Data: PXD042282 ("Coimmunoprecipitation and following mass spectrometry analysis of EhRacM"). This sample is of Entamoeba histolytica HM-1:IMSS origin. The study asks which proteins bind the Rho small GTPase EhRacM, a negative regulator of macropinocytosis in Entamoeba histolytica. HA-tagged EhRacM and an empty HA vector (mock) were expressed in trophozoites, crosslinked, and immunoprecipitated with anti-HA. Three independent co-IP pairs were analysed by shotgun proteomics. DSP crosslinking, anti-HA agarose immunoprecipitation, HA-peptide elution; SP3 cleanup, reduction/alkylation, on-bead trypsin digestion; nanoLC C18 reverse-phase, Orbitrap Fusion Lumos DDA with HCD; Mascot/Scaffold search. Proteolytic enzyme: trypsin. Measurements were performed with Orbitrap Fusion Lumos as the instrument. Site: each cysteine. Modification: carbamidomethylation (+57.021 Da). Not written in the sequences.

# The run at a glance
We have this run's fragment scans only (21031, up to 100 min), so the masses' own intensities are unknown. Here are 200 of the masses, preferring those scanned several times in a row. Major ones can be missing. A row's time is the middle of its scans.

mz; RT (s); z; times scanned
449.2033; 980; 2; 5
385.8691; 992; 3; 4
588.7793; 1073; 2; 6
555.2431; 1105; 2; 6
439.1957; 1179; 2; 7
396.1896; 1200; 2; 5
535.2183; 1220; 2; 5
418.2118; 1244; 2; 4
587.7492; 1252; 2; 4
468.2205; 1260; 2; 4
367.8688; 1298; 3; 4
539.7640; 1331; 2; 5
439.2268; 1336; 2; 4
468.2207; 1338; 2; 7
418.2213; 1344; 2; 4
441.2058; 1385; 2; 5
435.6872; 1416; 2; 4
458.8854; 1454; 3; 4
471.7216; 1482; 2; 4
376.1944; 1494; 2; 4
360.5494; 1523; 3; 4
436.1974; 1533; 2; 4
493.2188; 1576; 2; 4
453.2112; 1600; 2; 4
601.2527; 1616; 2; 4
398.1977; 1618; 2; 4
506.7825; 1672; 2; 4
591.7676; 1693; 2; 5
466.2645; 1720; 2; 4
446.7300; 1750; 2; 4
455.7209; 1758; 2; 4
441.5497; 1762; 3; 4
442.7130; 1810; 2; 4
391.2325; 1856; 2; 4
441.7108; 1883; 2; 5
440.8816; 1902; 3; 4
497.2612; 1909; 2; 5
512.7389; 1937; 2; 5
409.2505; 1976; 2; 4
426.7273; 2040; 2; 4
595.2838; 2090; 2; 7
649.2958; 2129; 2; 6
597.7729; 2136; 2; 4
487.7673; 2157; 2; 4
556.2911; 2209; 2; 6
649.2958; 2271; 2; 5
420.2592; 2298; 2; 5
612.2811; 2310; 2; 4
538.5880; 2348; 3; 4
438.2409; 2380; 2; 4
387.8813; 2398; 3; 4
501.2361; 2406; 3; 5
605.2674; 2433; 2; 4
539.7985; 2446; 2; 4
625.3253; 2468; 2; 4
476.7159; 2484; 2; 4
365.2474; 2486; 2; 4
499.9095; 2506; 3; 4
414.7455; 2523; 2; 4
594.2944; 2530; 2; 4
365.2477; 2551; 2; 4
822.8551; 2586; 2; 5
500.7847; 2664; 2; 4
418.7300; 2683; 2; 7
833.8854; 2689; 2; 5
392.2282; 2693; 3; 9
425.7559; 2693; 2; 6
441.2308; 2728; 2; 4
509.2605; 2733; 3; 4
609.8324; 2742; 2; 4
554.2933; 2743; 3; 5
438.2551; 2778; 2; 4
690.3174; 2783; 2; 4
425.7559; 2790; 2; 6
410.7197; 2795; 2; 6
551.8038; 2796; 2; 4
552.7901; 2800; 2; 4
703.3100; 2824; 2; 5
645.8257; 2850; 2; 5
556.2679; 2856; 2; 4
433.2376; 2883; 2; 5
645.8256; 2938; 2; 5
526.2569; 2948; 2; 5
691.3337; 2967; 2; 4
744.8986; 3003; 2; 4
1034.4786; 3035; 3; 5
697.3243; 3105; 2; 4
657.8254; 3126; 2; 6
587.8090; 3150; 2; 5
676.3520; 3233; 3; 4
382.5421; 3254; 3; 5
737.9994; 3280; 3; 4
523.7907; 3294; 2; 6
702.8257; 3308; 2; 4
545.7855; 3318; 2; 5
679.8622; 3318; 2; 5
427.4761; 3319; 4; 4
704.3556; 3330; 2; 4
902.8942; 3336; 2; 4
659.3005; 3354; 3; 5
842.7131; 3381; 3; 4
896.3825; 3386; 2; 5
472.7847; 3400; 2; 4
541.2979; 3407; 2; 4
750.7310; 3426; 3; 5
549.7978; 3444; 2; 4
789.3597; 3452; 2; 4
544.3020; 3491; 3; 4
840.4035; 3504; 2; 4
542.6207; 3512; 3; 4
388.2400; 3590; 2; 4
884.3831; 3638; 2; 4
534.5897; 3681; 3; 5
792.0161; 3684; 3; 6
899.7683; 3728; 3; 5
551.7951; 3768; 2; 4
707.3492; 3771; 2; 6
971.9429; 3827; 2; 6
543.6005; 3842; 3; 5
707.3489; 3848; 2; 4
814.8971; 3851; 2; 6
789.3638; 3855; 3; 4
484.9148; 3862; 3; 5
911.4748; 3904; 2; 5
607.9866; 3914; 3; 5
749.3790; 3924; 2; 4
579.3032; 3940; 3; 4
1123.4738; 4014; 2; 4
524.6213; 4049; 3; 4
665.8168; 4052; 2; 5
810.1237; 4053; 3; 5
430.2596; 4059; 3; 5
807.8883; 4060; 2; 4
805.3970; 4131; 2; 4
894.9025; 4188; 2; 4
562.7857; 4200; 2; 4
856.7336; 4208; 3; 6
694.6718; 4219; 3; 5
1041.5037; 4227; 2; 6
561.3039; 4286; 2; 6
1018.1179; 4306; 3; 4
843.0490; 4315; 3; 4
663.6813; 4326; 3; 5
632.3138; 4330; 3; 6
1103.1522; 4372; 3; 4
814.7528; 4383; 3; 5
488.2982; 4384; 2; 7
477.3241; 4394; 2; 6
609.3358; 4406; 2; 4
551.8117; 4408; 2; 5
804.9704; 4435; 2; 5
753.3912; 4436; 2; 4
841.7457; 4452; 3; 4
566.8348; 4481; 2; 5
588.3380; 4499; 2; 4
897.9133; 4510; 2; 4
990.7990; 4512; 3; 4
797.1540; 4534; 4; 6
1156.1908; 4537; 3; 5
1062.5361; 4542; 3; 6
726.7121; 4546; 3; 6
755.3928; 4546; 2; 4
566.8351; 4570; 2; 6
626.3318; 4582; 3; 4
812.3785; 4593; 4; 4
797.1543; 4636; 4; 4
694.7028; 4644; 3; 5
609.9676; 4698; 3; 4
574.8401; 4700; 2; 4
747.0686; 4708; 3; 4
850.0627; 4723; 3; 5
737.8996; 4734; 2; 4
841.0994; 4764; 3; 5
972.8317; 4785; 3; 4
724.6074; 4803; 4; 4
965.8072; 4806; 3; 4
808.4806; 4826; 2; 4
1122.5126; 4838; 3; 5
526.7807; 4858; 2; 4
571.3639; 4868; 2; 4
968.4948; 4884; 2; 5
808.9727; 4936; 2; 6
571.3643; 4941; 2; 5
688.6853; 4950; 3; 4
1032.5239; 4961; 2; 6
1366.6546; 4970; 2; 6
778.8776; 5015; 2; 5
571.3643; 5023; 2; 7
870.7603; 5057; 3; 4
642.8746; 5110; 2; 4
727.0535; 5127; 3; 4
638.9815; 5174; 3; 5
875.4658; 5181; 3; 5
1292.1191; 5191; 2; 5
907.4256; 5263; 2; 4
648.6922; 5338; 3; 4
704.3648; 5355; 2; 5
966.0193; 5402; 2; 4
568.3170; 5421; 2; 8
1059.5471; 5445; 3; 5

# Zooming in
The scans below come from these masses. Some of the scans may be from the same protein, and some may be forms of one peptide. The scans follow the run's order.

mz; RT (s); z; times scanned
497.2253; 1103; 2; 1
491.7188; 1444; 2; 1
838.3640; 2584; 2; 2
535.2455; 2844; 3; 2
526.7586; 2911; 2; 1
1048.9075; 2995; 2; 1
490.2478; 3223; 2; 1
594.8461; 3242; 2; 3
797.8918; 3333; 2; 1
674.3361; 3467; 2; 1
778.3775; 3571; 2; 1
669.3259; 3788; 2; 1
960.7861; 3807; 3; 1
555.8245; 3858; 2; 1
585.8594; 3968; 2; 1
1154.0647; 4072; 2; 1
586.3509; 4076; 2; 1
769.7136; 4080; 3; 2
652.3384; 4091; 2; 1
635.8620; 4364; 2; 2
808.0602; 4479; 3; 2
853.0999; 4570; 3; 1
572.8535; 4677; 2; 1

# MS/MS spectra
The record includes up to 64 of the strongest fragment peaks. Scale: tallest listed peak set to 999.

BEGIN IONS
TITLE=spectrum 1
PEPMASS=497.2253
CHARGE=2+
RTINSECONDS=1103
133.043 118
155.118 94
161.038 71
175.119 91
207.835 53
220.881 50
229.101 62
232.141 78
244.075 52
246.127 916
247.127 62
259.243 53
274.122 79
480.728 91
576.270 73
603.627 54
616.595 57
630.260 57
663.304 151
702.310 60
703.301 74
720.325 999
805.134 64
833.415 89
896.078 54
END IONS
What each peak is: 175.119 is y1; 232.141 is y2; 576.270 is y5; 663.304 is y6; 720.325 is y7; 833.415 is y8; 274.122 is b2; 702.310 is y7-H2O; 703.301 is y7-NH3; 133.043 is a1; 246.127 is a2
Assignment: CIGSNTEGR
How sure: 99%
Alternative assignments: none in contention

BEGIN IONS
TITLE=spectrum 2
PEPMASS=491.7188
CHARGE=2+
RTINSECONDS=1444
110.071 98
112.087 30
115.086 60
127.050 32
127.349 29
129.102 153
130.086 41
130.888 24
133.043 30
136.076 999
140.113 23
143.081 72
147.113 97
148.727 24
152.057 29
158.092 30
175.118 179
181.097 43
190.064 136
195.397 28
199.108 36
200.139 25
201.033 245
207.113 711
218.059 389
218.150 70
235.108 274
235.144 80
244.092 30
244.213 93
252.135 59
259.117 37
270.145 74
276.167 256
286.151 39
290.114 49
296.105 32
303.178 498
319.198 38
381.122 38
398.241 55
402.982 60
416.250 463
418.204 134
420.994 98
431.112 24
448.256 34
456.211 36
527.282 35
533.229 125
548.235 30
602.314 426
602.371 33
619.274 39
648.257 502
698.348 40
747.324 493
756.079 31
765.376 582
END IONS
What each peak is: 147.113 is y1; 218.150 is y2; 319.198 is y3; 416.250 is y4; 602.314 is y6; 765.376 is y7; 218.059 is b2; 381.122 is b3; 129.102 is y1-H2O; 130.086 is y1-NH3; 200.139 is y2-H2O; 398.241 is y4-H2O; 527.282 is y5-H2O; 190.064 is a2; 252.135 is int. PTA-H2O; 270.145 is int. PTA; 133.043 is imm(C(cam)); 136.076 is imm(Y)
Assignment: GCYGEPTAK
How sure: 99%
Alternative assignments: none in contention

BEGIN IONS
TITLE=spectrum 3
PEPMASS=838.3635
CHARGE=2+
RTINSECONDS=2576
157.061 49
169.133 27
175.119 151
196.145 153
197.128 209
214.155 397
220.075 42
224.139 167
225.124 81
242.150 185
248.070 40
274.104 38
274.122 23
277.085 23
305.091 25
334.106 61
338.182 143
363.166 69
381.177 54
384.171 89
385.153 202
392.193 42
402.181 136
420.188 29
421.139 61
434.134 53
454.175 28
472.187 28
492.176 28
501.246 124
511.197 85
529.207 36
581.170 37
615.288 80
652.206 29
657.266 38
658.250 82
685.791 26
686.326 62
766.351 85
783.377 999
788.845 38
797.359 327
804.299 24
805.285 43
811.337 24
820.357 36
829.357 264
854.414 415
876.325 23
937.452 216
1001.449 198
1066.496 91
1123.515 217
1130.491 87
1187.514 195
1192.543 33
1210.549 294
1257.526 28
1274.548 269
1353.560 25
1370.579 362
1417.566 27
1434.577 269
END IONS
What each peak is: 175.119 is y1; 338.182 is y2; 501.246 is y3; 615.288 is y4; 686.326 is y5; 783.377 is y6; 854.414 is y7; 1001.449 is y8; 1130.491 is y9; 1187.514 is y10; 1274.548 is y11; 1434.577 is y12; 242.150 is b2; 402.181 is b3; 766.351 is y6-NH3; 937.452 is y8-CH4SO; 1066.496 is y9-CH4SO; 1123.515 is y10-CH4SO; 1210.549 is y11-CH4SO; 1257.526 is y11-NH3; 1370.579 is y12-CH4SO; 224.139 is b2-H2O; 225.124 is b2-NH3; 384.171 is b3-H2O; 385.153 is b3-NH3; 472.187 is b4-NH3; 529.207 is b5-NH3; 657.266 is b6-H2O; 658.250 is b6-NH3; 804.299 is b7-H2O; 805.285 is b7-NH3; 876.325 is b8-NH3; 214.155 is a2; 829.357 is precursor-H2O²⁺; 220.075 is int. CS-CO; 248.070 is int. CS; 274.104 is int. SGE; 274.122 is int. LC; 277.085 is int. EM[Oxidation]; 305.091 is int. CSG; 334.106 is int. GEM[Oxidation]; 421.139 is int. SGEM[Oxidation]; 434.134 is int. CSGE
Assignment: QLCSGEM[Oxidation]APANYYR
How sure: 99%
Alternative assignments: none in contention

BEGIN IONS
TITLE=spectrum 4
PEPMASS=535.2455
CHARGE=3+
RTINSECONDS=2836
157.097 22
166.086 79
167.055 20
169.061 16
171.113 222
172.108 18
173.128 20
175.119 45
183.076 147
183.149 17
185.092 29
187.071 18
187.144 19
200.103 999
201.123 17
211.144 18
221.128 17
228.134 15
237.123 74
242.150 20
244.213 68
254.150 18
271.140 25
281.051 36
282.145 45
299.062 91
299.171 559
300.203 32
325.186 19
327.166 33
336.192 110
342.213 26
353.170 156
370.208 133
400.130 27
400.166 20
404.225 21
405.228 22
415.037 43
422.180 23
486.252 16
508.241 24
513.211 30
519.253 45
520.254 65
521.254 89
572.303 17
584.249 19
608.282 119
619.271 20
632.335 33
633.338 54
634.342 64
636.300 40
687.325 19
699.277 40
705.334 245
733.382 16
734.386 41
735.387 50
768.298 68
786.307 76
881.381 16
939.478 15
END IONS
What each peak is: 175.119 is y1; 422.180 is y3; 521.254 is y4; 608.282 is y5; 705.334 is y6; 353.170 is y6²⁺; 400.130 is b3; 513.211 is b4; 584.249 is b5; 699.277 is b6; 786.307 is b7; 687.325 is y6-H2O; 520.254 is b5-CH4SO; 768.298 is b7-H2O; 881.381 is b8-H2O
Assignment: M[Oxidation]DHLADSIPSVCSR
How sure: 99%
Alternative assignments: none in contention
Probable second peptide in the scan: EGFTLDQTR [z=2] - 187.071 is b2; 404.225 is y3; 519.253 is y4; 632.335 is y5; 733.382 is y6

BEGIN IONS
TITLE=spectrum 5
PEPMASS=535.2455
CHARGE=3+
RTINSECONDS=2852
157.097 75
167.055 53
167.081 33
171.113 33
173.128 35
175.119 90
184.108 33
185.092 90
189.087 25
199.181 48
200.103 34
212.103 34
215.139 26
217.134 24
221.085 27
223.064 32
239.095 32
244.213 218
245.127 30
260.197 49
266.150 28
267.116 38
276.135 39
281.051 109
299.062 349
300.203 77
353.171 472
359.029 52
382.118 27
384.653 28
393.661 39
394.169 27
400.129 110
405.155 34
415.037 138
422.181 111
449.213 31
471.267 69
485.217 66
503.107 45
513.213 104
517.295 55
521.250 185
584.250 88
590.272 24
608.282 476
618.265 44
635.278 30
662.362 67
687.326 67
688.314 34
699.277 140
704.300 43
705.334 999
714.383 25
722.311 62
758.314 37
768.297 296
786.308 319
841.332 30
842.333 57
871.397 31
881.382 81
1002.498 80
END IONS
Same precursor as scan 4 and at about the same time. Shared peaks include that scan's b6, b7, y1, y3, y4, y5, y6 and y6²⁺.
What each peak is: 175.119 is y1; 422.181 is y3; 521.250 is y4; 608.282 is y5; 705.334 is y6; 353.171 is y6²⁺; 400.129 is b3; 513.213 is b4; 584.250 is b5; 699.277 is b6; 786.308 is b7; 393.661 is b7²⁺; 245.127 is y2-NH3; 405.155 is y3-NH3; 590.272 is y5-H2O; 687.326 is y6-H2O; 688.314 is y6-NH3; 382.118 is b3-H2O; 449.213 is b4-CH4SO; 635.278 is b6-CH4SO; 722.311 is b7-CH4SO; 768.297 is b7-H2O; 384.653 is b7-H2O²⁺; 881.382 is b8-H2O; 485.217 is a4; 758.314 is a7; 157.097 is int. PS-CO; 167.081 is int. PS-H2O; 185.092 is int. PS
Assignment: M[Oxidation]DHLADSIPSVCSR
How sure: 99%
Alternative assignments: none in contention

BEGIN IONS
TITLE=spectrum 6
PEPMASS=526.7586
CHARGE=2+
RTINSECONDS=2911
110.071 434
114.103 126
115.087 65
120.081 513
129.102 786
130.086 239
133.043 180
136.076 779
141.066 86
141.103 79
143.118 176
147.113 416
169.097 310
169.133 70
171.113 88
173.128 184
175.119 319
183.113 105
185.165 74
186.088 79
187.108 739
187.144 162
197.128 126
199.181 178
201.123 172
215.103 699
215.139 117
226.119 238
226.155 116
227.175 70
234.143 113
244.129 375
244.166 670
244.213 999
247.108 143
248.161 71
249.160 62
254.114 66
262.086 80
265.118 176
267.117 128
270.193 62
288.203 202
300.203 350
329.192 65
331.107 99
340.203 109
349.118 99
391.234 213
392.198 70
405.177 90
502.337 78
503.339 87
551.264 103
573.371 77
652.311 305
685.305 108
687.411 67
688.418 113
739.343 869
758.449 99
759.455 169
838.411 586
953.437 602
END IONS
What each peak is: 147.113 is y1; 244.166 is y2; 391.234 is y3; 551.264 is y4; 652.311 is y5; 739.343 is y6; 838.411 is y7; 953.437 is y8; 215.103 is b2; 129.102 is y1-H2O; 130.086 is y1-NH3; 226.155 is y2-H2O; 187.108 is a2; 331.107 is int. STC-H2O; 349.118 is int. STC; 120.081 is imm(F); 133.043 is imm(C(cam))
Assignment: VDVSTCFPK
How sure: 99%
Alternative assignments: none in contention

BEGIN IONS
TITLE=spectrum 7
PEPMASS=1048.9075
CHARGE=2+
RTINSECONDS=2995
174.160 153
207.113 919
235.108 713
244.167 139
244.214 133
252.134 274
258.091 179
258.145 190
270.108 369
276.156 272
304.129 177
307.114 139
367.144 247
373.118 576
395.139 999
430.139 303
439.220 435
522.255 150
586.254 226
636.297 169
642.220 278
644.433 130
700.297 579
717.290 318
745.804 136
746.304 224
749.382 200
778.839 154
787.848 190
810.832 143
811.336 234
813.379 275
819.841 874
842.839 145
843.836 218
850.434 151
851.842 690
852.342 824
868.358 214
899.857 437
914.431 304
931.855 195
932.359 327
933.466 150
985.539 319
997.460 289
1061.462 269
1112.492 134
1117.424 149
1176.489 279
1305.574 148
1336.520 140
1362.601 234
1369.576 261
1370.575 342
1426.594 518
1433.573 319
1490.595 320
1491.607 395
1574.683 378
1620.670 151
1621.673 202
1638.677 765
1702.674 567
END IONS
What each peak is: 276.156 is y2; 439.220 is y3; 586.254 is y4; 700.297 is y5; 813.379 is y6; 914.431 is y7; 1061.462 is y8; 1176.489 is y9; 1336.520 is y10; 1433.573 is y11; 717.290 is y11²⁺; 1490.595 is y12; 745.804 is y12²⁺; 1702.674 is y14; 851.842 is y14²⁺; 931.855 is y15²⁺; 235.108 is b2; 395.139 is b3; 258.145 is y2-H2O; 522.255 is y4-CH4SO; 636.297 is y5-CH4SO; 749.382 is y6-CH4SO; 850.434 is y7-CH4SO; 997.460 is y8-CH4SO; 1112.492 is y9-CH4SO; 1369.576 is y11-CH4SO; 1426.594 is y12-CH4SO; 1638.677 is y14-CH4SO; 819.841 is y14-CH4SO²⁺; 842.839 is y14-H2O²⁺; 899.857 is y15-CH4SO²⁺; 207.113 is a2; 367.144 is a3; 258.091 is int. CP; 270.108 is int. PDG; 373.118 is int. CPD; 430.139 is int. CPDG; 642.220 is int. PDGPCD; 746.304 is y12²⁺ isotope; 852.342 is y14²⁺ isotope; 932.359 is y15²⁺ isotope; 1370.575 is y11-CH4SO isotope; 1491.607 is y12 isotope
Assignment: AYCPDGPCDM[Oxidation]TLNM[Oxidation]YEK
How sure: 99%
Alternative assignments: none in contention

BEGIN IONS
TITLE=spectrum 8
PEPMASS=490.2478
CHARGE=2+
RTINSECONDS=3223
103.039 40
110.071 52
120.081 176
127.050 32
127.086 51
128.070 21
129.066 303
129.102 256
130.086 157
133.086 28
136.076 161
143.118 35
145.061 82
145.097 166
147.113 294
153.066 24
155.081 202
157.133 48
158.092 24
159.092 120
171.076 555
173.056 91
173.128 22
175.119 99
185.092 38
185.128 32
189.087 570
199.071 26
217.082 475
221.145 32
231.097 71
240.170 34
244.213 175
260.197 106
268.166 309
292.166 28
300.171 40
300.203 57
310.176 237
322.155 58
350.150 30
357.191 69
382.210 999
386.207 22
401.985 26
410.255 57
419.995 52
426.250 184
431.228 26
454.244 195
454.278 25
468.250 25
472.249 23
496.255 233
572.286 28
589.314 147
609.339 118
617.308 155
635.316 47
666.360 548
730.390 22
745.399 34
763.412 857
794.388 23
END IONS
What each peak is: 147.113 is y1; 310.176 is y2; 496.255 is y3; 609.339 is y4; 666.360 is y5; 763.412 is y6; 382.210 is y6²⁺; 217.082 is b2; 129.102 is y1-H2O; 130.086 is y1-NH3; 292.166 is y2-H2O; 199.071 is b2-H2O; 189.087 is a2; 127.086 is int. PG-CO; 155.081 is int. PG; 268.166 is int. PGL; 300.171 is int. LW; 322.155 is int. WY-CO; 350.150 is int. WY; 357.191 is int. GLW; 454.244 is int. PGLW; 617.308 is int. PGLWY; 136.076 is imm(Y); 159.092 is imm(W)
Assignment: TDPGLWYK
How sure: 99%
Alternative assignments: none in contention

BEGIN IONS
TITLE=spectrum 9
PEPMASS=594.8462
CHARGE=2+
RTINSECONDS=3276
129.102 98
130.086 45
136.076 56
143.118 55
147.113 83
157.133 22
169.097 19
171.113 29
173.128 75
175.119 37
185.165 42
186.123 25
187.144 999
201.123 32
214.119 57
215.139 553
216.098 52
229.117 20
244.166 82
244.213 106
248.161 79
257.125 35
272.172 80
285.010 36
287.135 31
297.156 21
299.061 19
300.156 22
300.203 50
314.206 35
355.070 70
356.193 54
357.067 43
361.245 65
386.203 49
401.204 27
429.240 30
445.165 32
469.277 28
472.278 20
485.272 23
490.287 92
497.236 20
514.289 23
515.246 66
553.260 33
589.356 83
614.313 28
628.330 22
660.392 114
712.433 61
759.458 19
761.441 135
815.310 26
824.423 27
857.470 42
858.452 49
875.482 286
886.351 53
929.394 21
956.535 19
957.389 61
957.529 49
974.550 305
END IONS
What each peak is: 147.113 is y1; 248.161 is y2; 361.245 is y3; 490.287 is y4; 589.356 is y5; 660.392 is y6; 761.441 is y7; 875.482 is y8; 974.550 is y9; 215.139 is b2; 314.206 is b3; 129.102 is y1-H2O; 130.086 is y1-NH3; 472.278 is y4-H2O; 857.470 is y8-H2O; 858.452 is y8-NH3; 429.240 is y8-H2O²⁺; 956.535 is y9-H2O; 957.529 is y9-NH3; 187.144 is a2; 143.118 is int. AV-CO; 171.113 is int. AV; 186.123 is int. VN-CO; 201.123 is int. VE-CO; 214.119 is int. VN; 216.098 is int. NT; 229.117 is int. VE; 287.135 is int. NTA; 300.156 is int. AVE; 386.203 is int. VNTA; 401.204 is int. TAVE
Assignment: TLVNTAVEITK
How sure: 99%
Alternative assignments: none in contention
Probable second peptide in the scan: FCHPSADAAIGAQVIPK [z=3] - 244.166 is y2; 445.165 is b3; 712.433 is y7; 815.310 is b7; 886.351 is b8; 957.389 is b9

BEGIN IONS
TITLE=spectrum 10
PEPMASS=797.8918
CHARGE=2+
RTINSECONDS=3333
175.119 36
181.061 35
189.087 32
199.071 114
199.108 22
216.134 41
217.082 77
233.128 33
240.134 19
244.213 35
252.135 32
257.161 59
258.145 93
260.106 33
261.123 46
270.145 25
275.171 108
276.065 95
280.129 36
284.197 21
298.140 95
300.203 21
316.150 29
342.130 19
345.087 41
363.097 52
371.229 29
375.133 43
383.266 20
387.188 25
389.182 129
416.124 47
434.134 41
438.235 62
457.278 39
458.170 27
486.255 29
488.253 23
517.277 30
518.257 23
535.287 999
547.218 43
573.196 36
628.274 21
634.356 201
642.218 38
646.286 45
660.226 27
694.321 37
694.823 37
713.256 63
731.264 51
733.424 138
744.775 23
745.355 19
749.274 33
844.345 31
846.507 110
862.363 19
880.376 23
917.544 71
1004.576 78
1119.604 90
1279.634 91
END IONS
What each peak is: 275.171 is y2; 438.235 is y3; 535.287 is y4; 634.356 is y5; 733.424 is y6; 846.507 is y7; 917.544 is y8; 1004.576 is y9; 1119.604 is y10; 1279.634 is y11; 217.082 is b2; 316.150 is b3; 749.274 is b7; 862.363 is b8; 257.161 is y2-H2O; 258.145 is y2-NH3; 517.277 is y4-H2O; 518.257 is y4-NH3; 199.071 is b2-H2O; 298.140 is b3-H2O; 458.170 is b4-H2O; 573.196 is b5-H2O; 660.226 is b6-H2O; 731.264 is b7-H2O; 844.345 is b8-H2O; 189.087 is a2; 233.128 is int. PY-CO; 260.106 is int. VC; 261.123 is int. PY; 276.065 is int. CD; 284.197 is int. AIV; 345.087 is int. CDS-H2O; 363.097 is int. CDS; 371.229 is int. SAIV; 375.133 is int. VCD; 383.266 is int. AIVV; 387.188 is int. DSAI; 389.182 is int. PYQ; 434.134 is int. CDSA; 488.253 is int. VPYQ
Assignment: ESVCDSAIVVPYQK
How sure: 99%
Alternative assignments: none in contention

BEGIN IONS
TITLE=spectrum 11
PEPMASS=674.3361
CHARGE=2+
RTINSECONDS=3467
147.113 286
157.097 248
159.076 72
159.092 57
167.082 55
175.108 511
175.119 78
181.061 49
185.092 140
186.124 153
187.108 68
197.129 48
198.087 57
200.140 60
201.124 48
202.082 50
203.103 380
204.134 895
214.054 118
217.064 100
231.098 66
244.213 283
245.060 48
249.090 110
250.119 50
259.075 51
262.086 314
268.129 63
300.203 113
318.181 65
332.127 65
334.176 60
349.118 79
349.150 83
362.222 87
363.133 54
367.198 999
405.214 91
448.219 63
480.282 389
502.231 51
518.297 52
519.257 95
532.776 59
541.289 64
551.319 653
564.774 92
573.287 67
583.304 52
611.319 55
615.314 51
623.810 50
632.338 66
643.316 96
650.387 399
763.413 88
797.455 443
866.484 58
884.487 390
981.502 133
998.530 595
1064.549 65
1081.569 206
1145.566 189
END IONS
What each peak is: 147.113 is y1; 204.134 is y2; 367.198 is y3; 480.282 is y4; 551.319 is y5; 650.387 is y6; 797.455 is y7; 884.487 is y8; 998.530 is y9; 1145.566 is y10; 573.287 is y10²⁺; 623.810 is y11²⁺; 203.103 is b2; 186.124 is y2-H2O; 187.108 is y2-NH3; 866.484 is y8-H2O; 981.502 is y9-NH3; 1081.569 is y10-CH4SO; 541.289 is y10-CH4SO²⁺; 564.774 is y10-NH3²⁺; 185.092 is b2-H2O; 332.127 is b3-H2O; 175.108 is a2; 202.082 is int. NS; 249.090 is int. TM[Oxidation]; 262.086 is int. M[Oxidation]N; 318.181 is int. FVA; 334.176 is int. SFV; 349.118 is int. M[Oxidation]NS; 349.150 is int. NSF; 363.133 is int. TM[Oxidation]N; 405.214 is int. SFVA; 448.219 is int. NSFV
Assignment: TTM[Oxidation]NSFVALYGK
How sure: 99%
Alternative assignments: none in contention

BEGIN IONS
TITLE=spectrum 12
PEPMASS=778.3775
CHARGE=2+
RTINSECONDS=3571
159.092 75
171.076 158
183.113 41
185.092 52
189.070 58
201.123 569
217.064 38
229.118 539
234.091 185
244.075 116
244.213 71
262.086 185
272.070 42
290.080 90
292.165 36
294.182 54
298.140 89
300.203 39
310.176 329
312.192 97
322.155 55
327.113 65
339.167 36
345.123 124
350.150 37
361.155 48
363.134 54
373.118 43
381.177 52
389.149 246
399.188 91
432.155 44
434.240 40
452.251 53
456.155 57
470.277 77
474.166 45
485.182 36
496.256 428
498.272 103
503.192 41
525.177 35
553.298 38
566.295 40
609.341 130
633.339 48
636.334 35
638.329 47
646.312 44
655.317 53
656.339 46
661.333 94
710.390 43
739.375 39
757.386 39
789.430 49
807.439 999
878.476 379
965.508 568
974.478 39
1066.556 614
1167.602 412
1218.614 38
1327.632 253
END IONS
What each peak is: 310.176 is y2; 496.256 is y3; 609.341 is y4; 710.390 is y5; 807.439 is y6; 878.476 is y7; 965.508 is y8; 1066.556 is y9; 1167.602 is y10; 1327.632 is y11; 229.118 is b2; 389.149 is b3; 292.165 is y2-H2O; 789.430 is y6-H2O; 655.317 is y11-H2O²⁺; 201.123 is a2; 361.155 is a3; 234.091 is int. CT-CO; 244.075 is int. CT-H2O; 262.086 is int. CT; 272.070 is int. EC-H2O; 290.080 is int. EC; 294.182 is int. PTL-H2O; 312.192 is int. PTL; 322.155 is int. WY-CO; 345.123 is int. CTT-H2O; 350.150 is int. WY; 363.134 is int. CTT; 498.272 is int. PTLW; 661.333 is int. PTLWY; 159.092 is imm(W)
Assignment: VECTTSAPTLWYK
How sure: 99%
Alternative assignments: none in contention

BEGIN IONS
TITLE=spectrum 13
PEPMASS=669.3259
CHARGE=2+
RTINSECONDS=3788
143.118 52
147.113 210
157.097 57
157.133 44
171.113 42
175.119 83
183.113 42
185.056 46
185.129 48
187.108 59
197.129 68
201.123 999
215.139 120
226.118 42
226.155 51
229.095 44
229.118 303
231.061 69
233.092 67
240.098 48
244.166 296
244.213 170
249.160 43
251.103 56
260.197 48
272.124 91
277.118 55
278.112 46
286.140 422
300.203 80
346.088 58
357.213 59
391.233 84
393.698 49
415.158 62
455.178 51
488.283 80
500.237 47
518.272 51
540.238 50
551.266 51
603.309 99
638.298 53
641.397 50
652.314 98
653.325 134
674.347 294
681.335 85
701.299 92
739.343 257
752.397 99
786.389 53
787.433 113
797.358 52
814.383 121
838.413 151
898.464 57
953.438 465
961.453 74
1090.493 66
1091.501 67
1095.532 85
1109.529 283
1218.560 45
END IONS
Relative to scan 6, the neutral mass is about 285.13 Da heavier. Shared peaks include that scan's y1, y2, y3, y4, y5, y6, y7 and y8. Shifted by that mass: scan 6's b2 to 500.237 (b5 here).
What each peak is: 147.113 is y1; 244.166 is y2; 391.233 is y3; 551.266 is y4; 652.314 is y5; 739.343 is y6; 838.413 is y7; 953.438 is y8; 1109.529 is y10; 229.118 is b2; 286.140 is b3; 500.237 is b5; 226.155 is y2-H2O; 201.123 is a2; 143.118 is int. IG-CO; 157.097 is int. GV; 171.113 is int. IG; 187.108 is int. VS; 272.124 is int. GVD
Assignment: DIGVDVSTCFPK
How sure: 99%
Alternative assignments: none in contention
Probable second peptide in the scan: YNQTHGIFEQLADNNIK [z=3] - 260.197 is y2; 278.112 is b2; 488.283 is y4; 603.309 is y5; 674.347 is y6; 701.299 is b6; 787.433 is y7; 814.383 is b7; 961.453 is b8; 1090.493 is b9; 1218.560 is b10

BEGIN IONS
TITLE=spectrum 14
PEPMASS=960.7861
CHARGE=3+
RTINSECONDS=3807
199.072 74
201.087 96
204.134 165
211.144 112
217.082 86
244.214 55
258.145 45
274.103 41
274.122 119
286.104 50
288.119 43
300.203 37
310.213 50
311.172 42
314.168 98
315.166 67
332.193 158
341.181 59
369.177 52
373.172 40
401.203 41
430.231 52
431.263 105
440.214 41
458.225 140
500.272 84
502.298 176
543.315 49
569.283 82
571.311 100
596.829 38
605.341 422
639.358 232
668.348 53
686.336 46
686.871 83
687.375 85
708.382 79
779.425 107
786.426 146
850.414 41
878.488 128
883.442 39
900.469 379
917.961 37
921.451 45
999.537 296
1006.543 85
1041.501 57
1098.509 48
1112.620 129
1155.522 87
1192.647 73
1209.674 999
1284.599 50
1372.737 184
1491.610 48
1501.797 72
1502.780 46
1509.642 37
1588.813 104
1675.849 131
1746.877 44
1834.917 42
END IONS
What each peak is: 204.134 is y2; 332.193 is y3; 431.263 is y4; 502.298 is y5; 639.358 is y6; 786.426 is y7; 900.469 is y8; 999.537 is y9; 500.272 is y9²⁺; 1112.620 is y10; 1209.674 is y11; 605.341 is y11²⁺; 1372.737 is y12; 686.871 is y12²⁺; 1588.813 is y14; 1675.849 is y15; 1746.877 is y16; 1155.522 is y21²⁺; 314.168 is b3; 401.203 is b4; 458.225 is b5; 571.311 is b6; 686.336 is b7; 315.166 is y3-NH3; 883.442 is y8-NH3; 1192.647 is y11-NH3; 596.829 is y11-NH3²⁺; 440.214 is b5-H2O; 430.231 is a5; 543.315 is a6; 199.072 is int. ES-H2O; 201.087 is int. AE; 211.144 is int. PI; 217.082 is int. ES; 258.145 is int. SGI; 274.103 is int. ESG; 288.119 is int. AES; 310.213 is int. PIV; 373.172 is int. SGID; 708.382 is int. PIVNFH; 687.375 is y12²⁺ isotope
Assignment: LAESGIDNSCSASSEYPIVNFHAVQGK
How sure: 99%
Alternative assignments: none in contention

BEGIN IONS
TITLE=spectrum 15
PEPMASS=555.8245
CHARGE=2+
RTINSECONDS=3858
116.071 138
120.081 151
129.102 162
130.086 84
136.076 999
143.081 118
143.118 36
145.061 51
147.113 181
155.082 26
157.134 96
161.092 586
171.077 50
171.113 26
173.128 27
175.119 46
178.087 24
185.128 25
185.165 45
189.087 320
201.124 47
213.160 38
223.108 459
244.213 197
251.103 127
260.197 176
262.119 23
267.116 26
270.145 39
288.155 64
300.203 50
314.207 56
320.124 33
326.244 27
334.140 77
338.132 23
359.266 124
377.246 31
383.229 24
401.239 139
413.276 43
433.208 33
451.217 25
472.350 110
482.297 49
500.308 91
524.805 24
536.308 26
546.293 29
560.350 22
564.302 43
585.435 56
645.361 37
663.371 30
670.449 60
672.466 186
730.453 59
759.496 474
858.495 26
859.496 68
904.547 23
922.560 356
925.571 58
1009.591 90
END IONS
What each peak is: 147.113 is y1; 260.197 is y2; 359.266 is y3; 472.350 is y4; 585.435 is y5; 672.466 is y6; 759.496 is y7; 922.560 is y8; 1009.591 is y9; 189.087 is b2; 129.102 is y1-H2O; 130.086 is y1-NH3; 904.547 is y8-H2O; 171.077 is b2-H2O; 334.140 is b3-H2O; 161.092 is a2; 173.128 is int. SI-CO; 185.165 is int. LV-CO; 201.124 is int. SI; 213.160 is int. LV; 223.108 is int. SY-CO; 251.103 is int. SY; 270.145 is int. SSI-H2O; 288.155 is int. SSI; 314.207 is int. SIL; 320.124 is int. SYS-H2O; 326.244 is int. ILV; 338.132 is int. SYS; 401.239 is int. SSIL; 413.276 is int. SILV; 451.217 is int. YSSI; 136.076 is imm(Y)
Assignment: TSYSSILVLK
How sure: 99%
Alternative assignments: none in contention

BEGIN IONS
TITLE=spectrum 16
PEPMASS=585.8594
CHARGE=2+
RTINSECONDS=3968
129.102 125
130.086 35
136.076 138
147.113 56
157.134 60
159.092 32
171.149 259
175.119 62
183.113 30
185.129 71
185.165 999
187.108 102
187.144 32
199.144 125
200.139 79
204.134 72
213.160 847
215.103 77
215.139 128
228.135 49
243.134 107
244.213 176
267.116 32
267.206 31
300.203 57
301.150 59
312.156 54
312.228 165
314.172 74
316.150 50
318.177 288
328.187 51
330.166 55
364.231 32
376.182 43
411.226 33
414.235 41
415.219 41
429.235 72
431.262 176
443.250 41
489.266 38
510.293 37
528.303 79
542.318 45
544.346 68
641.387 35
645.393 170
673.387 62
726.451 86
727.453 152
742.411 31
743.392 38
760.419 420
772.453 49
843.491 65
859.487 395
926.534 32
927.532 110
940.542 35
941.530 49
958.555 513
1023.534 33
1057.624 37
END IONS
What each peak is: 147.113 is y1; 204.134 is y2; 318.177 is y3; 431.262 is y4; 544.346 is y5; 645.393 is y6; 760.419 is y7; 859.487 is y8; 958.555 is y9; 1057.624 is y10; 213.160 is b2; 312.228 is b3; 129.102 is y1-H2O; 130.086 is y1-NH3; 187.108 is y2-NH3; 301.150 is y3-NH3; 414.235 is y4-NH3; 742.411 is y7-H2O; 743.392 is y7-NH3; 940.542 is y9-H2O; 941.530 is y9-NH3; 185.165 is a2; 171.149 is int. VV-CO; 187.144 is int. TL-CO; 199.144 is int. VV; 200.139 is int. IN-CO; 215.103 is int. VD; 215.139 is int. TL; 228.135 is int. IN; 312.156 is int. DTL-H2O; 314.172 is int. VVD; 316.150 is int. VDT; 330.166 is int. DTL; 415.219 is int. VVDT; 429.235 is int. VDTL; 443.250 is int. DTLI
Assignment: LVVVDTLINGK
How sure: 99%
Alternative assignments: none in contention

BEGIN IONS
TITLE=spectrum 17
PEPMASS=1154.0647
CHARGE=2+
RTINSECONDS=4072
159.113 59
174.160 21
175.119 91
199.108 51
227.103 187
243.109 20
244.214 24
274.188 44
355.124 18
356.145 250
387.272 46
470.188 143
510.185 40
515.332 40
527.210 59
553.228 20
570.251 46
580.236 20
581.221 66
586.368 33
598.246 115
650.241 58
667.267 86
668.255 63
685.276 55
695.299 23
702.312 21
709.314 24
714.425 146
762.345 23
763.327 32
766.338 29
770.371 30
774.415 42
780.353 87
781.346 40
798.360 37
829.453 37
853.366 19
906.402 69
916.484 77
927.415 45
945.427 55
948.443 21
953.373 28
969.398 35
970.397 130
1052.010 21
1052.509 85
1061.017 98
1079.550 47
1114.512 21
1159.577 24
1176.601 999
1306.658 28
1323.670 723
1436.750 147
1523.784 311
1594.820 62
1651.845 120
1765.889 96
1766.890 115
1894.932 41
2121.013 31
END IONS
What each peak is: 175.119 is y1; 274.188 is y2; 387.272 is y3; 515.332 is y4; 586.368 is y5; 714.425 is y6; 829.453 is y7; 916.484 is y8; 1079.550 is y9; 1176.601 is y10; 1323.670 is y11; 1436.750 is y12; 1523.784 is y13; 1594.820 is y14; 1651.845 is y15; 1765.889 is y16; 1894.932 is y17; 2121.013 is y19; 1061.017 is y19²⁺; 1159.577 is y10-NH3; 1052.010 is y19-H2O²⁺; 1052.509 is y19-NH3²⁺; 695.299 is b7-H2O; 766.338 is b8-H2O; 853.366 is b9-H2O; 1114.512 is b11-NH3; 159.113 is a2; 199.108 is int. PE-CO; 227.103 is int. PE; 243.109 is int. NGA; 356.145 is int. PEE; 470.188 is int. PEEN; 527.210 is int. PEENG; 598.246 is int. PEENGA; 1766.890 is y16 isotope
Assignment: SVPEENGASIFPYSDQAQIVR
How sure: 99%
Alternative assignments: none in contention

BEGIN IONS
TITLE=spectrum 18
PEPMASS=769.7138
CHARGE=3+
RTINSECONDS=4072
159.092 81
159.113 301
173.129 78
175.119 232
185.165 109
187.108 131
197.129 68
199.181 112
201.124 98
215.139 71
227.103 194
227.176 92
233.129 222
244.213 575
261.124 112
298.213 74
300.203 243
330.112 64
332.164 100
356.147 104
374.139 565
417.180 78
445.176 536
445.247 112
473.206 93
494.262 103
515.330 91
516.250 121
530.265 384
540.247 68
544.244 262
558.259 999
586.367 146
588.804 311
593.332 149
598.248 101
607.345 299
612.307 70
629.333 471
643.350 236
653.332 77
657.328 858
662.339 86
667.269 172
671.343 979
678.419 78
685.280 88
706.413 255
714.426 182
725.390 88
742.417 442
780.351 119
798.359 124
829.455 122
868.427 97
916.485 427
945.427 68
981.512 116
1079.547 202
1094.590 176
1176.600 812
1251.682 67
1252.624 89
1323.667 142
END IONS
The same neutral mass as scan 17, in a different charge state and at about the same time. Shared peaks include that scan's y4, y5, y6, y7, y8, y9, y10 and y11.
What each peak is: 175.119 is y1; 515.330 is y4; 586.367 is y5; 714.426 is y6; 829.455 is y7; 916.485 is y8; 1079.547 is y9; 1176.600 is y10; 588.804 is y10²⁺; 1323.667 is y11; 662.339 is y11²⁺; 187.108 is b2; 653.332 is y11-H2O²⁺; 159.113 is a2; 356.147 is int. PEE; 445.247 is int. SIFP; 598.248 is int. PEENGA
Assignment: SVPEENGASIFPYSDQAQIVR
How sure: 99%
Alternative assignments: none in contention

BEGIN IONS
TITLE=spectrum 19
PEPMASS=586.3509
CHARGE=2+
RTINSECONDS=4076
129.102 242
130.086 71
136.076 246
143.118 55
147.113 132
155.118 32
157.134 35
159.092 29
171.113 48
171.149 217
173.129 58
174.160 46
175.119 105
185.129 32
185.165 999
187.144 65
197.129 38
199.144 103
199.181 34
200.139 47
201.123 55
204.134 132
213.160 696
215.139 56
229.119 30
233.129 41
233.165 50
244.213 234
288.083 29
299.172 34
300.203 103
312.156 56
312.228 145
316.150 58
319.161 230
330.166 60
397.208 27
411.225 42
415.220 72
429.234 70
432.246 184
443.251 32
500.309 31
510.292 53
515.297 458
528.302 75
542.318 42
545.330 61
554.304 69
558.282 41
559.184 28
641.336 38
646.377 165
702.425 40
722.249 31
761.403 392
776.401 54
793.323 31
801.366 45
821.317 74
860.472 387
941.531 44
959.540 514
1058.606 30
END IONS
Relative to scan 16, this peptide measures about 0.98 Da heavier. Shared peaks include that scan's b2, b3, y1 and y2. Shifted by that mass: scan 16's y3 to 319.161, y4 to 432.246, y5 to 545.330, y6 to 646.377, y7 to 761.403.
What each peak is: 147.113 is y1; 204.134 is y2; 319.161 is y3; 432.246 is y4; 545.330 is y5; 646.377 is y6; 761.403 is y7; 860.472 is y8; 959.540 is y9; 1058.606 is y10; 213.160 is b2; 312.228 is b3; 129.102 is y1-H2O; 130.086 is y1-NH3; 415.220 is y4-NH3; 528.302 is y5-NH3; 941.531 is y9-H2O; 185.165 is a2; 171.149 is int. VV-CO; 187.144 is int. TL-CO; 197.129 is int. TL-H2O; 199.144 is int. VV; 201.123 is int. IN[Deamidated]-CO; 215.139 is int. TL; 229.119 is int. IN[Deamidated]; 312.156 is int. DTL-H2O; 316.150 is int. VDT; 330.166 is int. DTL; 429.234 is int. VDTL; 443.251 is int. DTLI
Assignment: LVVVDTLIN[Deamidated]GK
How sure: 99%
Alternative assignments: none in contention

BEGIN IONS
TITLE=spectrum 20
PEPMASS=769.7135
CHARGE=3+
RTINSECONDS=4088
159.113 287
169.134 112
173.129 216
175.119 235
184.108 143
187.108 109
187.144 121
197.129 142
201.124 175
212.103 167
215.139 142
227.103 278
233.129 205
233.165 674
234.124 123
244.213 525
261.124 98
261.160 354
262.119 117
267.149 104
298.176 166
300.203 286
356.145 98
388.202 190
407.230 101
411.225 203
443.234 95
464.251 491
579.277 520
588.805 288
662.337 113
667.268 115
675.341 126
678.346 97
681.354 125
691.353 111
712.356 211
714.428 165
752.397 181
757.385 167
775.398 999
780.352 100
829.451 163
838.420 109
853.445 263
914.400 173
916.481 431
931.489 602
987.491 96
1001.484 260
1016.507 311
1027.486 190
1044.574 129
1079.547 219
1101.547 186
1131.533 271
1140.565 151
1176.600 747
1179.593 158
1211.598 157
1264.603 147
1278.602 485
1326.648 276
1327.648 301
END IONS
The same precursor as scan 18 and at about the same time. Shared peaks include scan 18's y1, y6, y7, y8, y9, y10, y10²⁺ and y11²⁺.
What each peak is: 175.119 is y1; 714.428 is y6; 829.451 is y7; 916.481 is y8; 1079.547 is y9; 1176.600 is y10; 588.805 is y10²⁺; 662.337 is y11²⁺; 187.108 is b2; 1131.533 is b11; 1101.547 is y20-H2O²⁺; 159.113 is a2; 356.145 is int. PEE
Assignment: SVPEENGASIFPYSDQAQIVR
How sure: 90%
Alternative assignments: none in contention

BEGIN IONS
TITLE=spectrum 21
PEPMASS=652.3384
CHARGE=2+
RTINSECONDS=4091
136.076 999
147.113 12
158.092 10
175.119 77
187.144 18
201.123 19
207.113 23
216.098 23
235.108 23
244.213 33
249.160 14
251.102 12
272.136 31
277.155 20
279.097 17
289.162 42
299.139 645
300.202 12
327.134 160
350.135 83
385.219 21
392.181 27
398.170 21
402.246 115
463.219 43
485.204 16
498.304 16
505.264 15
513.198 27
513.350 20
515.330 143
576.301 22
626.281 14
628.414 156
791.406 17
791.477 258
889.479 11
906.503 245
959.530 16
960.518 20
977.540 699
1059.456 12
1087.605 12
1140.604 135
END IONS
What each peak is: 175.119 is y1; 289.162 is y2; 402.246 is y3; 515.330 is y4; 628.414 is y5; 791.477 is y6; 906.503 is y7; 977.540 is y8; 1140.604 is y9; 327.134 is b2; 398.170 is b3; 513.198 is b4; 158.092 is y1-NH3; 272.136 is y2-NH3; 385.219 is y3-NH3; 498.304 is y4-NH3; 889.479 is y7-NH3; 959.530 is y8-H2O; 960.518 is y8-NH3; 299.139 is a2; 485.204 is a4; 207.113 is int. YA-CO; 235.108 is int. YA; 249.160 is int. YL-CO; 251.102 is int. DY-CO; 277.155 is int. YL; 279.097 is int. DY; 350.135 is int. YAD; 392.181 is int. DYL; 463.219 is int. ADYL; 505.264 is int. DYLI; 136.076 is imm(Y)
Assignment: YYADYLILNR
How sure: 99%
Alternative assignments: none in contention

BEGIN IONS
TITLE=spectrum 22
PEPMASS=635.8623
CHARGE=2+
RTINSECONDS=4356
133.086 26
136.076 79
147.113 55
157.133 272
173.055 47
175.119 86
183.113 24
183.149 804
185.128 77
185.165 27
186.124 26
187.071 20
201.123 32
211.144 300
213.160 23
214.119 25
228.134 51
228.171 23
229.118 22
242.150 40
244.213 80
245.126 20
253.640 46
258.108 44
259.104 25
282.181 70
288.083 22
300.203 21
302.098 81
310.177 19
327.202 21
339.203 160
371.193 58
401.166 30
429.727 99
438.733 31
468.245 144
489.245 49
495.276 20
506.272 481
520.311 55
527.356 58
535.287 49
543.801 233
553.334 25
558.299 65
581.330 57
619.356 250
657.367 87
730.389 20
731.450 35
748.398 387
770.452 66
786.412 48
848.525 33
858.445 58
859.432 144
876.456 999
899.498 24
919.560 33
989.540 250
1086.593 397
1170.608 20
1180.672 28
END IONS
What each peak is: 175.119 is y1; 506.272 is y4; 619.356 is y5; 748.398 is y6; 876.456 is y7; 438.733 is y7²⁺; 989.540 is y8; 495.276 is y8²⁺; 1086.593 is y9; 543.801 is y9²⁺; 185.128 is b2; 282.181 is b3; 245.126 is y2-NH3; 489.245 is y4-NH3; 730.389 is y6-H2O; 858.445 is y7-H2O; 859.432 is y7-NH3; 429.727 is y7-H2O²⁺; 535.287 is y9-NH3²⁺; 157.133 is a2; 183.149 is int. LP-CO; 211.144 is int. LP; 242.150 is int. IQ; 258.108 is int. QE; 339.203 is int. PIQ; 371.193 is int. IQE; 468.245 is int. PIQE; 581.330 is int. PIQEL
Assignment: ALPIQELPFSR
How sure: 99%
Alternative assignments: none in contention
Probable second peptide in the scan: DGEVLNVNFASIKPLYK [z=3] - 147.113 is y1; 173.055 is b2; 302.098 is b3; 310.177 is y2; 401.166 is b4; 520.311 is y4; 848.525 is y7; 919.560 is y8; 1180.672 is y10

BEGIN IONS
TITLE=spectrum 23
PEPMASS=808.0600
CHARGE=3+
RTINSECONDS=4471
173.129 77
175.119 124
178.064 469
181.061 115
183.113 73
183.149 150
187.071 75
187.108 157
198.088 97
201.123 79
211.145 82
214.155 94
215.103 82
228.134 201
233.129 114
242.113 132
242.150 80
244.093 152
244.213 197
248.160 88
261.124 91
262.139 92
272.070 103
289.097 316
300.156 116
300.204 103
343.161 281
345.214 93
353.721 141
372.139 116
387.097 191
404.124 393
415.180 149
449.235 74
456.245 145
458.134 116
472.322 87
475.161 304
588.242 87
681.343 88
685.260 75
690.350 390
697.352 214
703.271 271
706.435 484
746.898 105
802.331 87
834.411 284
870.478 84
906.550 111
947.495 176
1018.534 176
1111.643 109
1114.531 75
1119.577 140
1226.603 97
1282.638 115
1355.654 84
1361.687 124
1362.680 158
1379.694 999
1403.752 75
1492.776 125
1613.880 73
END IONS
What each peak is: 248.160 is y2; 449.235 is y4; 697.352 is y6; 834.411 is y7; 947.495 is y8; 1018.534 is y9; 1119.577 is y10; 1282.638 is y11; 1379.694 is y12; 690.350 is y12²⁺; 1492.776 is y13; 746.898 is y13²⁺; 289.097 is b2; 404.124 is b3; 475.161 is b4; 588.242 is b5; 703.271 is b6; 802.331 is b7; 1361.687 is y12-H2O; 1362.680 is y12-NH3; 681.343 is y12-H2O²⁺; 272.070 is b2-NH3; 387.097 is b3-NH3; 458.134 is b4-NH3; 685.260 is b6-H2O; 183.149 is int. LP-CO; 187.071 is int. DA; 187.108 is int. DV-CO; 211.145 is int. LP; 214.155 is int. QL-CO; 215.103 is int. DV; 228.134 is int. VQ; 233.129 is int. PY-CO; 242.150 is int. QL; 244.093 is int. QD; 261.124 is int. PY; 300.156 is int. DAL; 343.161 is int. DVQ; 415.180 is int. DALD; 456.245 is int. LDVQ
Assignment: CQDALDVQLPYTALHTFSNTK
How sure: 99%
Alternative assignments: none in contention

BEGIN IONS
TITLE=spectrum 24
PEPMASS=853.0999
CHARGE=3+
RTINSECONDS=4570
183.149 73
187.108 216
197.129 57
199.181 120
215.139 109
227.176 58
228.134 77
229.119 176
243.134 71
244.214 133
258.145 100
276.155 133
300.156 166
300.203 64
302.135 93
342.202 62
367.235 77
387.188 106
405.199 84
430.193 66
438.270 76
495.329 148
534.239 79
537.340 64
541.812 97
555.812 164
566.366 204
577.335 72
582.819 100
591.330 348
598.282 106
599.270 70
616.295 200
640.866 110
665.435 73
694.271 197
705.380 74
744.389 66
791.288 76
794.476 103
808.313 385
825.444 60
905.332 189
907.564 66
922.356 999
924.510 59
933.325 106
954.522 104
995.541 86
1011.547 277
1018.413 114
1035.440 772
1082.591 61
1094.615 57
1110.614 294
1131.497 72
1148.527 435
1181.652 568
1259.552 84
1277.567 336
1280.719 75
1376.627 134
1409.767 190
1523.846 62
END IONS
What each peak is: 276.155 is y2; 405.199 is y3; 534.239 is y4; 694.271 is y5; 808.313 is y6; 922.356 is y7; 1035.440 is y8; 1148.527 is y9; 1277.567 is y10; 1376.627 is y11; 187.108 is b2; 302.135 is b3; 616.295 is b6; 744.389 is b7; 954.522 is b9; 1011.547 is b10; 1110.614 is b11; 555.812 is b11²⁺; 1181.652 is b12; 591.330 is b12²⁺; 1280.719 is b13; 640.866 is b13²⁺; 1409.767 is b14; 705.380 is b14²⁺; 258.145 is y2-H2O; 387.188 is y3-H2O; 791.288 is y6-NH3; 905.332 is y7-NH3; 1018.413 is y8-NH3; 1131.497 is y9-NH3; 1259.552 is y10-H2O; 598.282 is b6-H2O; 599.270 is b6-NH3; 582.819 is b12-NH3²⁺; 199.181 is int. LI-CO; 215.139 is int. EL-CO; 227.176 is int. LI; 228.134 is int. NL; 229.119 is int. VE; 243.134 is int. EL; 300.156 is int. AVE; 342.202 is int. VEL; 367.235 is int. PIGV; 430.193 is int. DSNL; 438.270 is int. PIGVA; 537.340 is int. PIGVAV
Assignment: SVDSNLKPIGVAVELINNCEEEK
How sure: 99%
Alternative assignments: none in contention

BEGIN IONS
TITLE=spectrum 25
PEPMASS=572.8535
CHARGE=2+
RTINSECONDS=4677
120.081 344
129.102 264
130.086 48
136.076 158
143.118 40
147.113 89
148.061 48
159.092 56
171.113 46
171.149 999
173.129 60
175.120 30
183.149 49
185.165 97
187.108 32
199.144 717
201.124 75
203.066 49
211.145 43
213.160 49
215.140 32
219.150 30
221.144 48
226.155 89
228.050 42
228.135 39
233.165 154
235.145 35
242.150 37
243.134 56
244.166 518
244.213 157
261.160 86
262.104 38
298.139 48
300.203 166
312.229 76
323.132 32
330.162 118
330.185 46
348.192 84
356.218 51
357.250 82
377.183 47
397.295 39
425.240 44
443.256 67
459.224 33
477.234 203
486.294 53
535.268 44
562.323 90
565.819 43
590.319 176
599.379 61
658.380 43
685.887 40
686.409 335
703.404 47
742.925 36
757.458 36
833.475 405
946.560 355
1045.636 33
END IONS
What each peak is: 147.113 is y1; 244.166 is y2; 357.250 is y3; 486.294 is y4; 599.379 is y5; 686.409 is y6; 833.475 is y7; 946.560 is y8; 1045.636 is y9; 199.144 is b2; 312.229 is b3; 129.102 is y1-H2O; 130.086 is y1-NH3; 226.155 is y2-H2O; 171.149 is a2; 173.129 is int. SL-CO; 183.149 is int. IP-CO; 185.165 is int. VI-CO; 201.124 is int. SL; 211.145 is int. IP; 213.160 is int. VI; 215.140 is int. LE-CO; 233.165 is int. IF-CO; 243.134 is int. LE; 261.160 is int. IF; 348.192 is int. IFS; 356.218 is int. LEI; 477.234 is int. FSLE; 120.081 is imm(F)
Assignment: VVIFSLEIPK
How sure: 99%
Alternative assignments: none in contention

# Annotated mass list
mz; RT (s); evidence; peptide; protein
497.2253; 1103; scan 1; CIGSNTEGR; Uncharacterized protein (C4M342)
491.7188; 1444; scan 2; GCYGEPTAK; Uncharacterized protein (C4M342)
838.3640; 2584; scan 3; QLCSGEM[Oxidation]APANYYR; Uncharacterized protein (C4M342)
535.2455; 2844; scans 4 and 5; M[Oxidation]DHLADSIPSVCSR; Uncharacterized protein (C4M342)
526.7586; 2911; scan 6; VDVSTCFPK; Uncharacterized protein (C4M342)
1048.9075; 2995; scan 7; AYCPDGPCDM[Oxidation]TLNM[Oxidation]YEK; Uncharacterized protein (C4M342)
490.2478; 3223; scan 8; TDPGLWYK; Uncharacterized protein (C4M342)
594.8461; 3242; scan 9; TLVNTAVEITK; Uncharacterized protein (C4M342)
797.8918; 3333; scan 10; ESVCDSAIVVPYQK; Uncharacterized protein (C4M342)
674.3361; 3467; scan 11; TTM[Oxidation]NSFVALYGK; Uncharacterized protein (C4M342)
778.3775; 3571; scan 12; VECTTSAPTLWYK; Uncharacterized protein (C4M342)
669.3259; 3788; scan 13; DIGVDVSTCFPK; Uncharacterized protein (C4M342)
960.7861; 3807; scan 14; LAESGIDNSCSASSEYPIVNFHAVQGK; Uncharacterized protein (C4M342)
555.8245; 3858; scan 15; TSYSSILVLK; Uncharacterized protein (C4M342)
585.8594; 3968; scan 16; LVVVDTLINGK; Uncharacterized protein (C4M342)
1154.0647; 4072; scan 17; SVPEENGASIFPYSDQAQIVR; Uncharacterized protein (C4M342)
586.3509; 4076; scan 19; LVVVDTLIN[Deamidated]GK; Uncharacterized protein (C4M342)
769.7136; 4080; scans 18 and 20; SVPEENGASIFPYSDQAQIVR; Uncharacterized protein (C4M342)
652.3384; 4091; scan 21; YYADYLILNR; Uncharacterized protein (C4M342)
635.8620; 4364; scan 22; ALPIQELPFSR; Uncharacterized protein (C4M342)
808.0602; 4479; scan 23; CQDALDVQLPYTALHTFSNTK; Uncharacterized protein (C4M342)
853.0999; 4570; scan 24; SVDSNLKPIGVAVELINNCEEEK; Uncharacterized protein (C4M342)
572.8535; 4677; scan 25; VVIFSLEIPK; Uncharacterized protein (C4M342)

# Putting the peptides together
- Scans 1, 2, 3, 4, 5, 6, 7, 8, 9, 10, 11, 12, 13, 14, 15, 16, 17, 18, 19, 20, 21, 22, 23, 24 and 25: 21 peptides of Uncharacterized protein (EHI_059830, C4M342). These scans cover residues 102-128, 166-186, 194-206, 229-239, 256-265, 290-314, 357-379, 413-429, 470-477, 564-584, 587-600, 606-646, 684-717 and 755-766 of its 904 residues.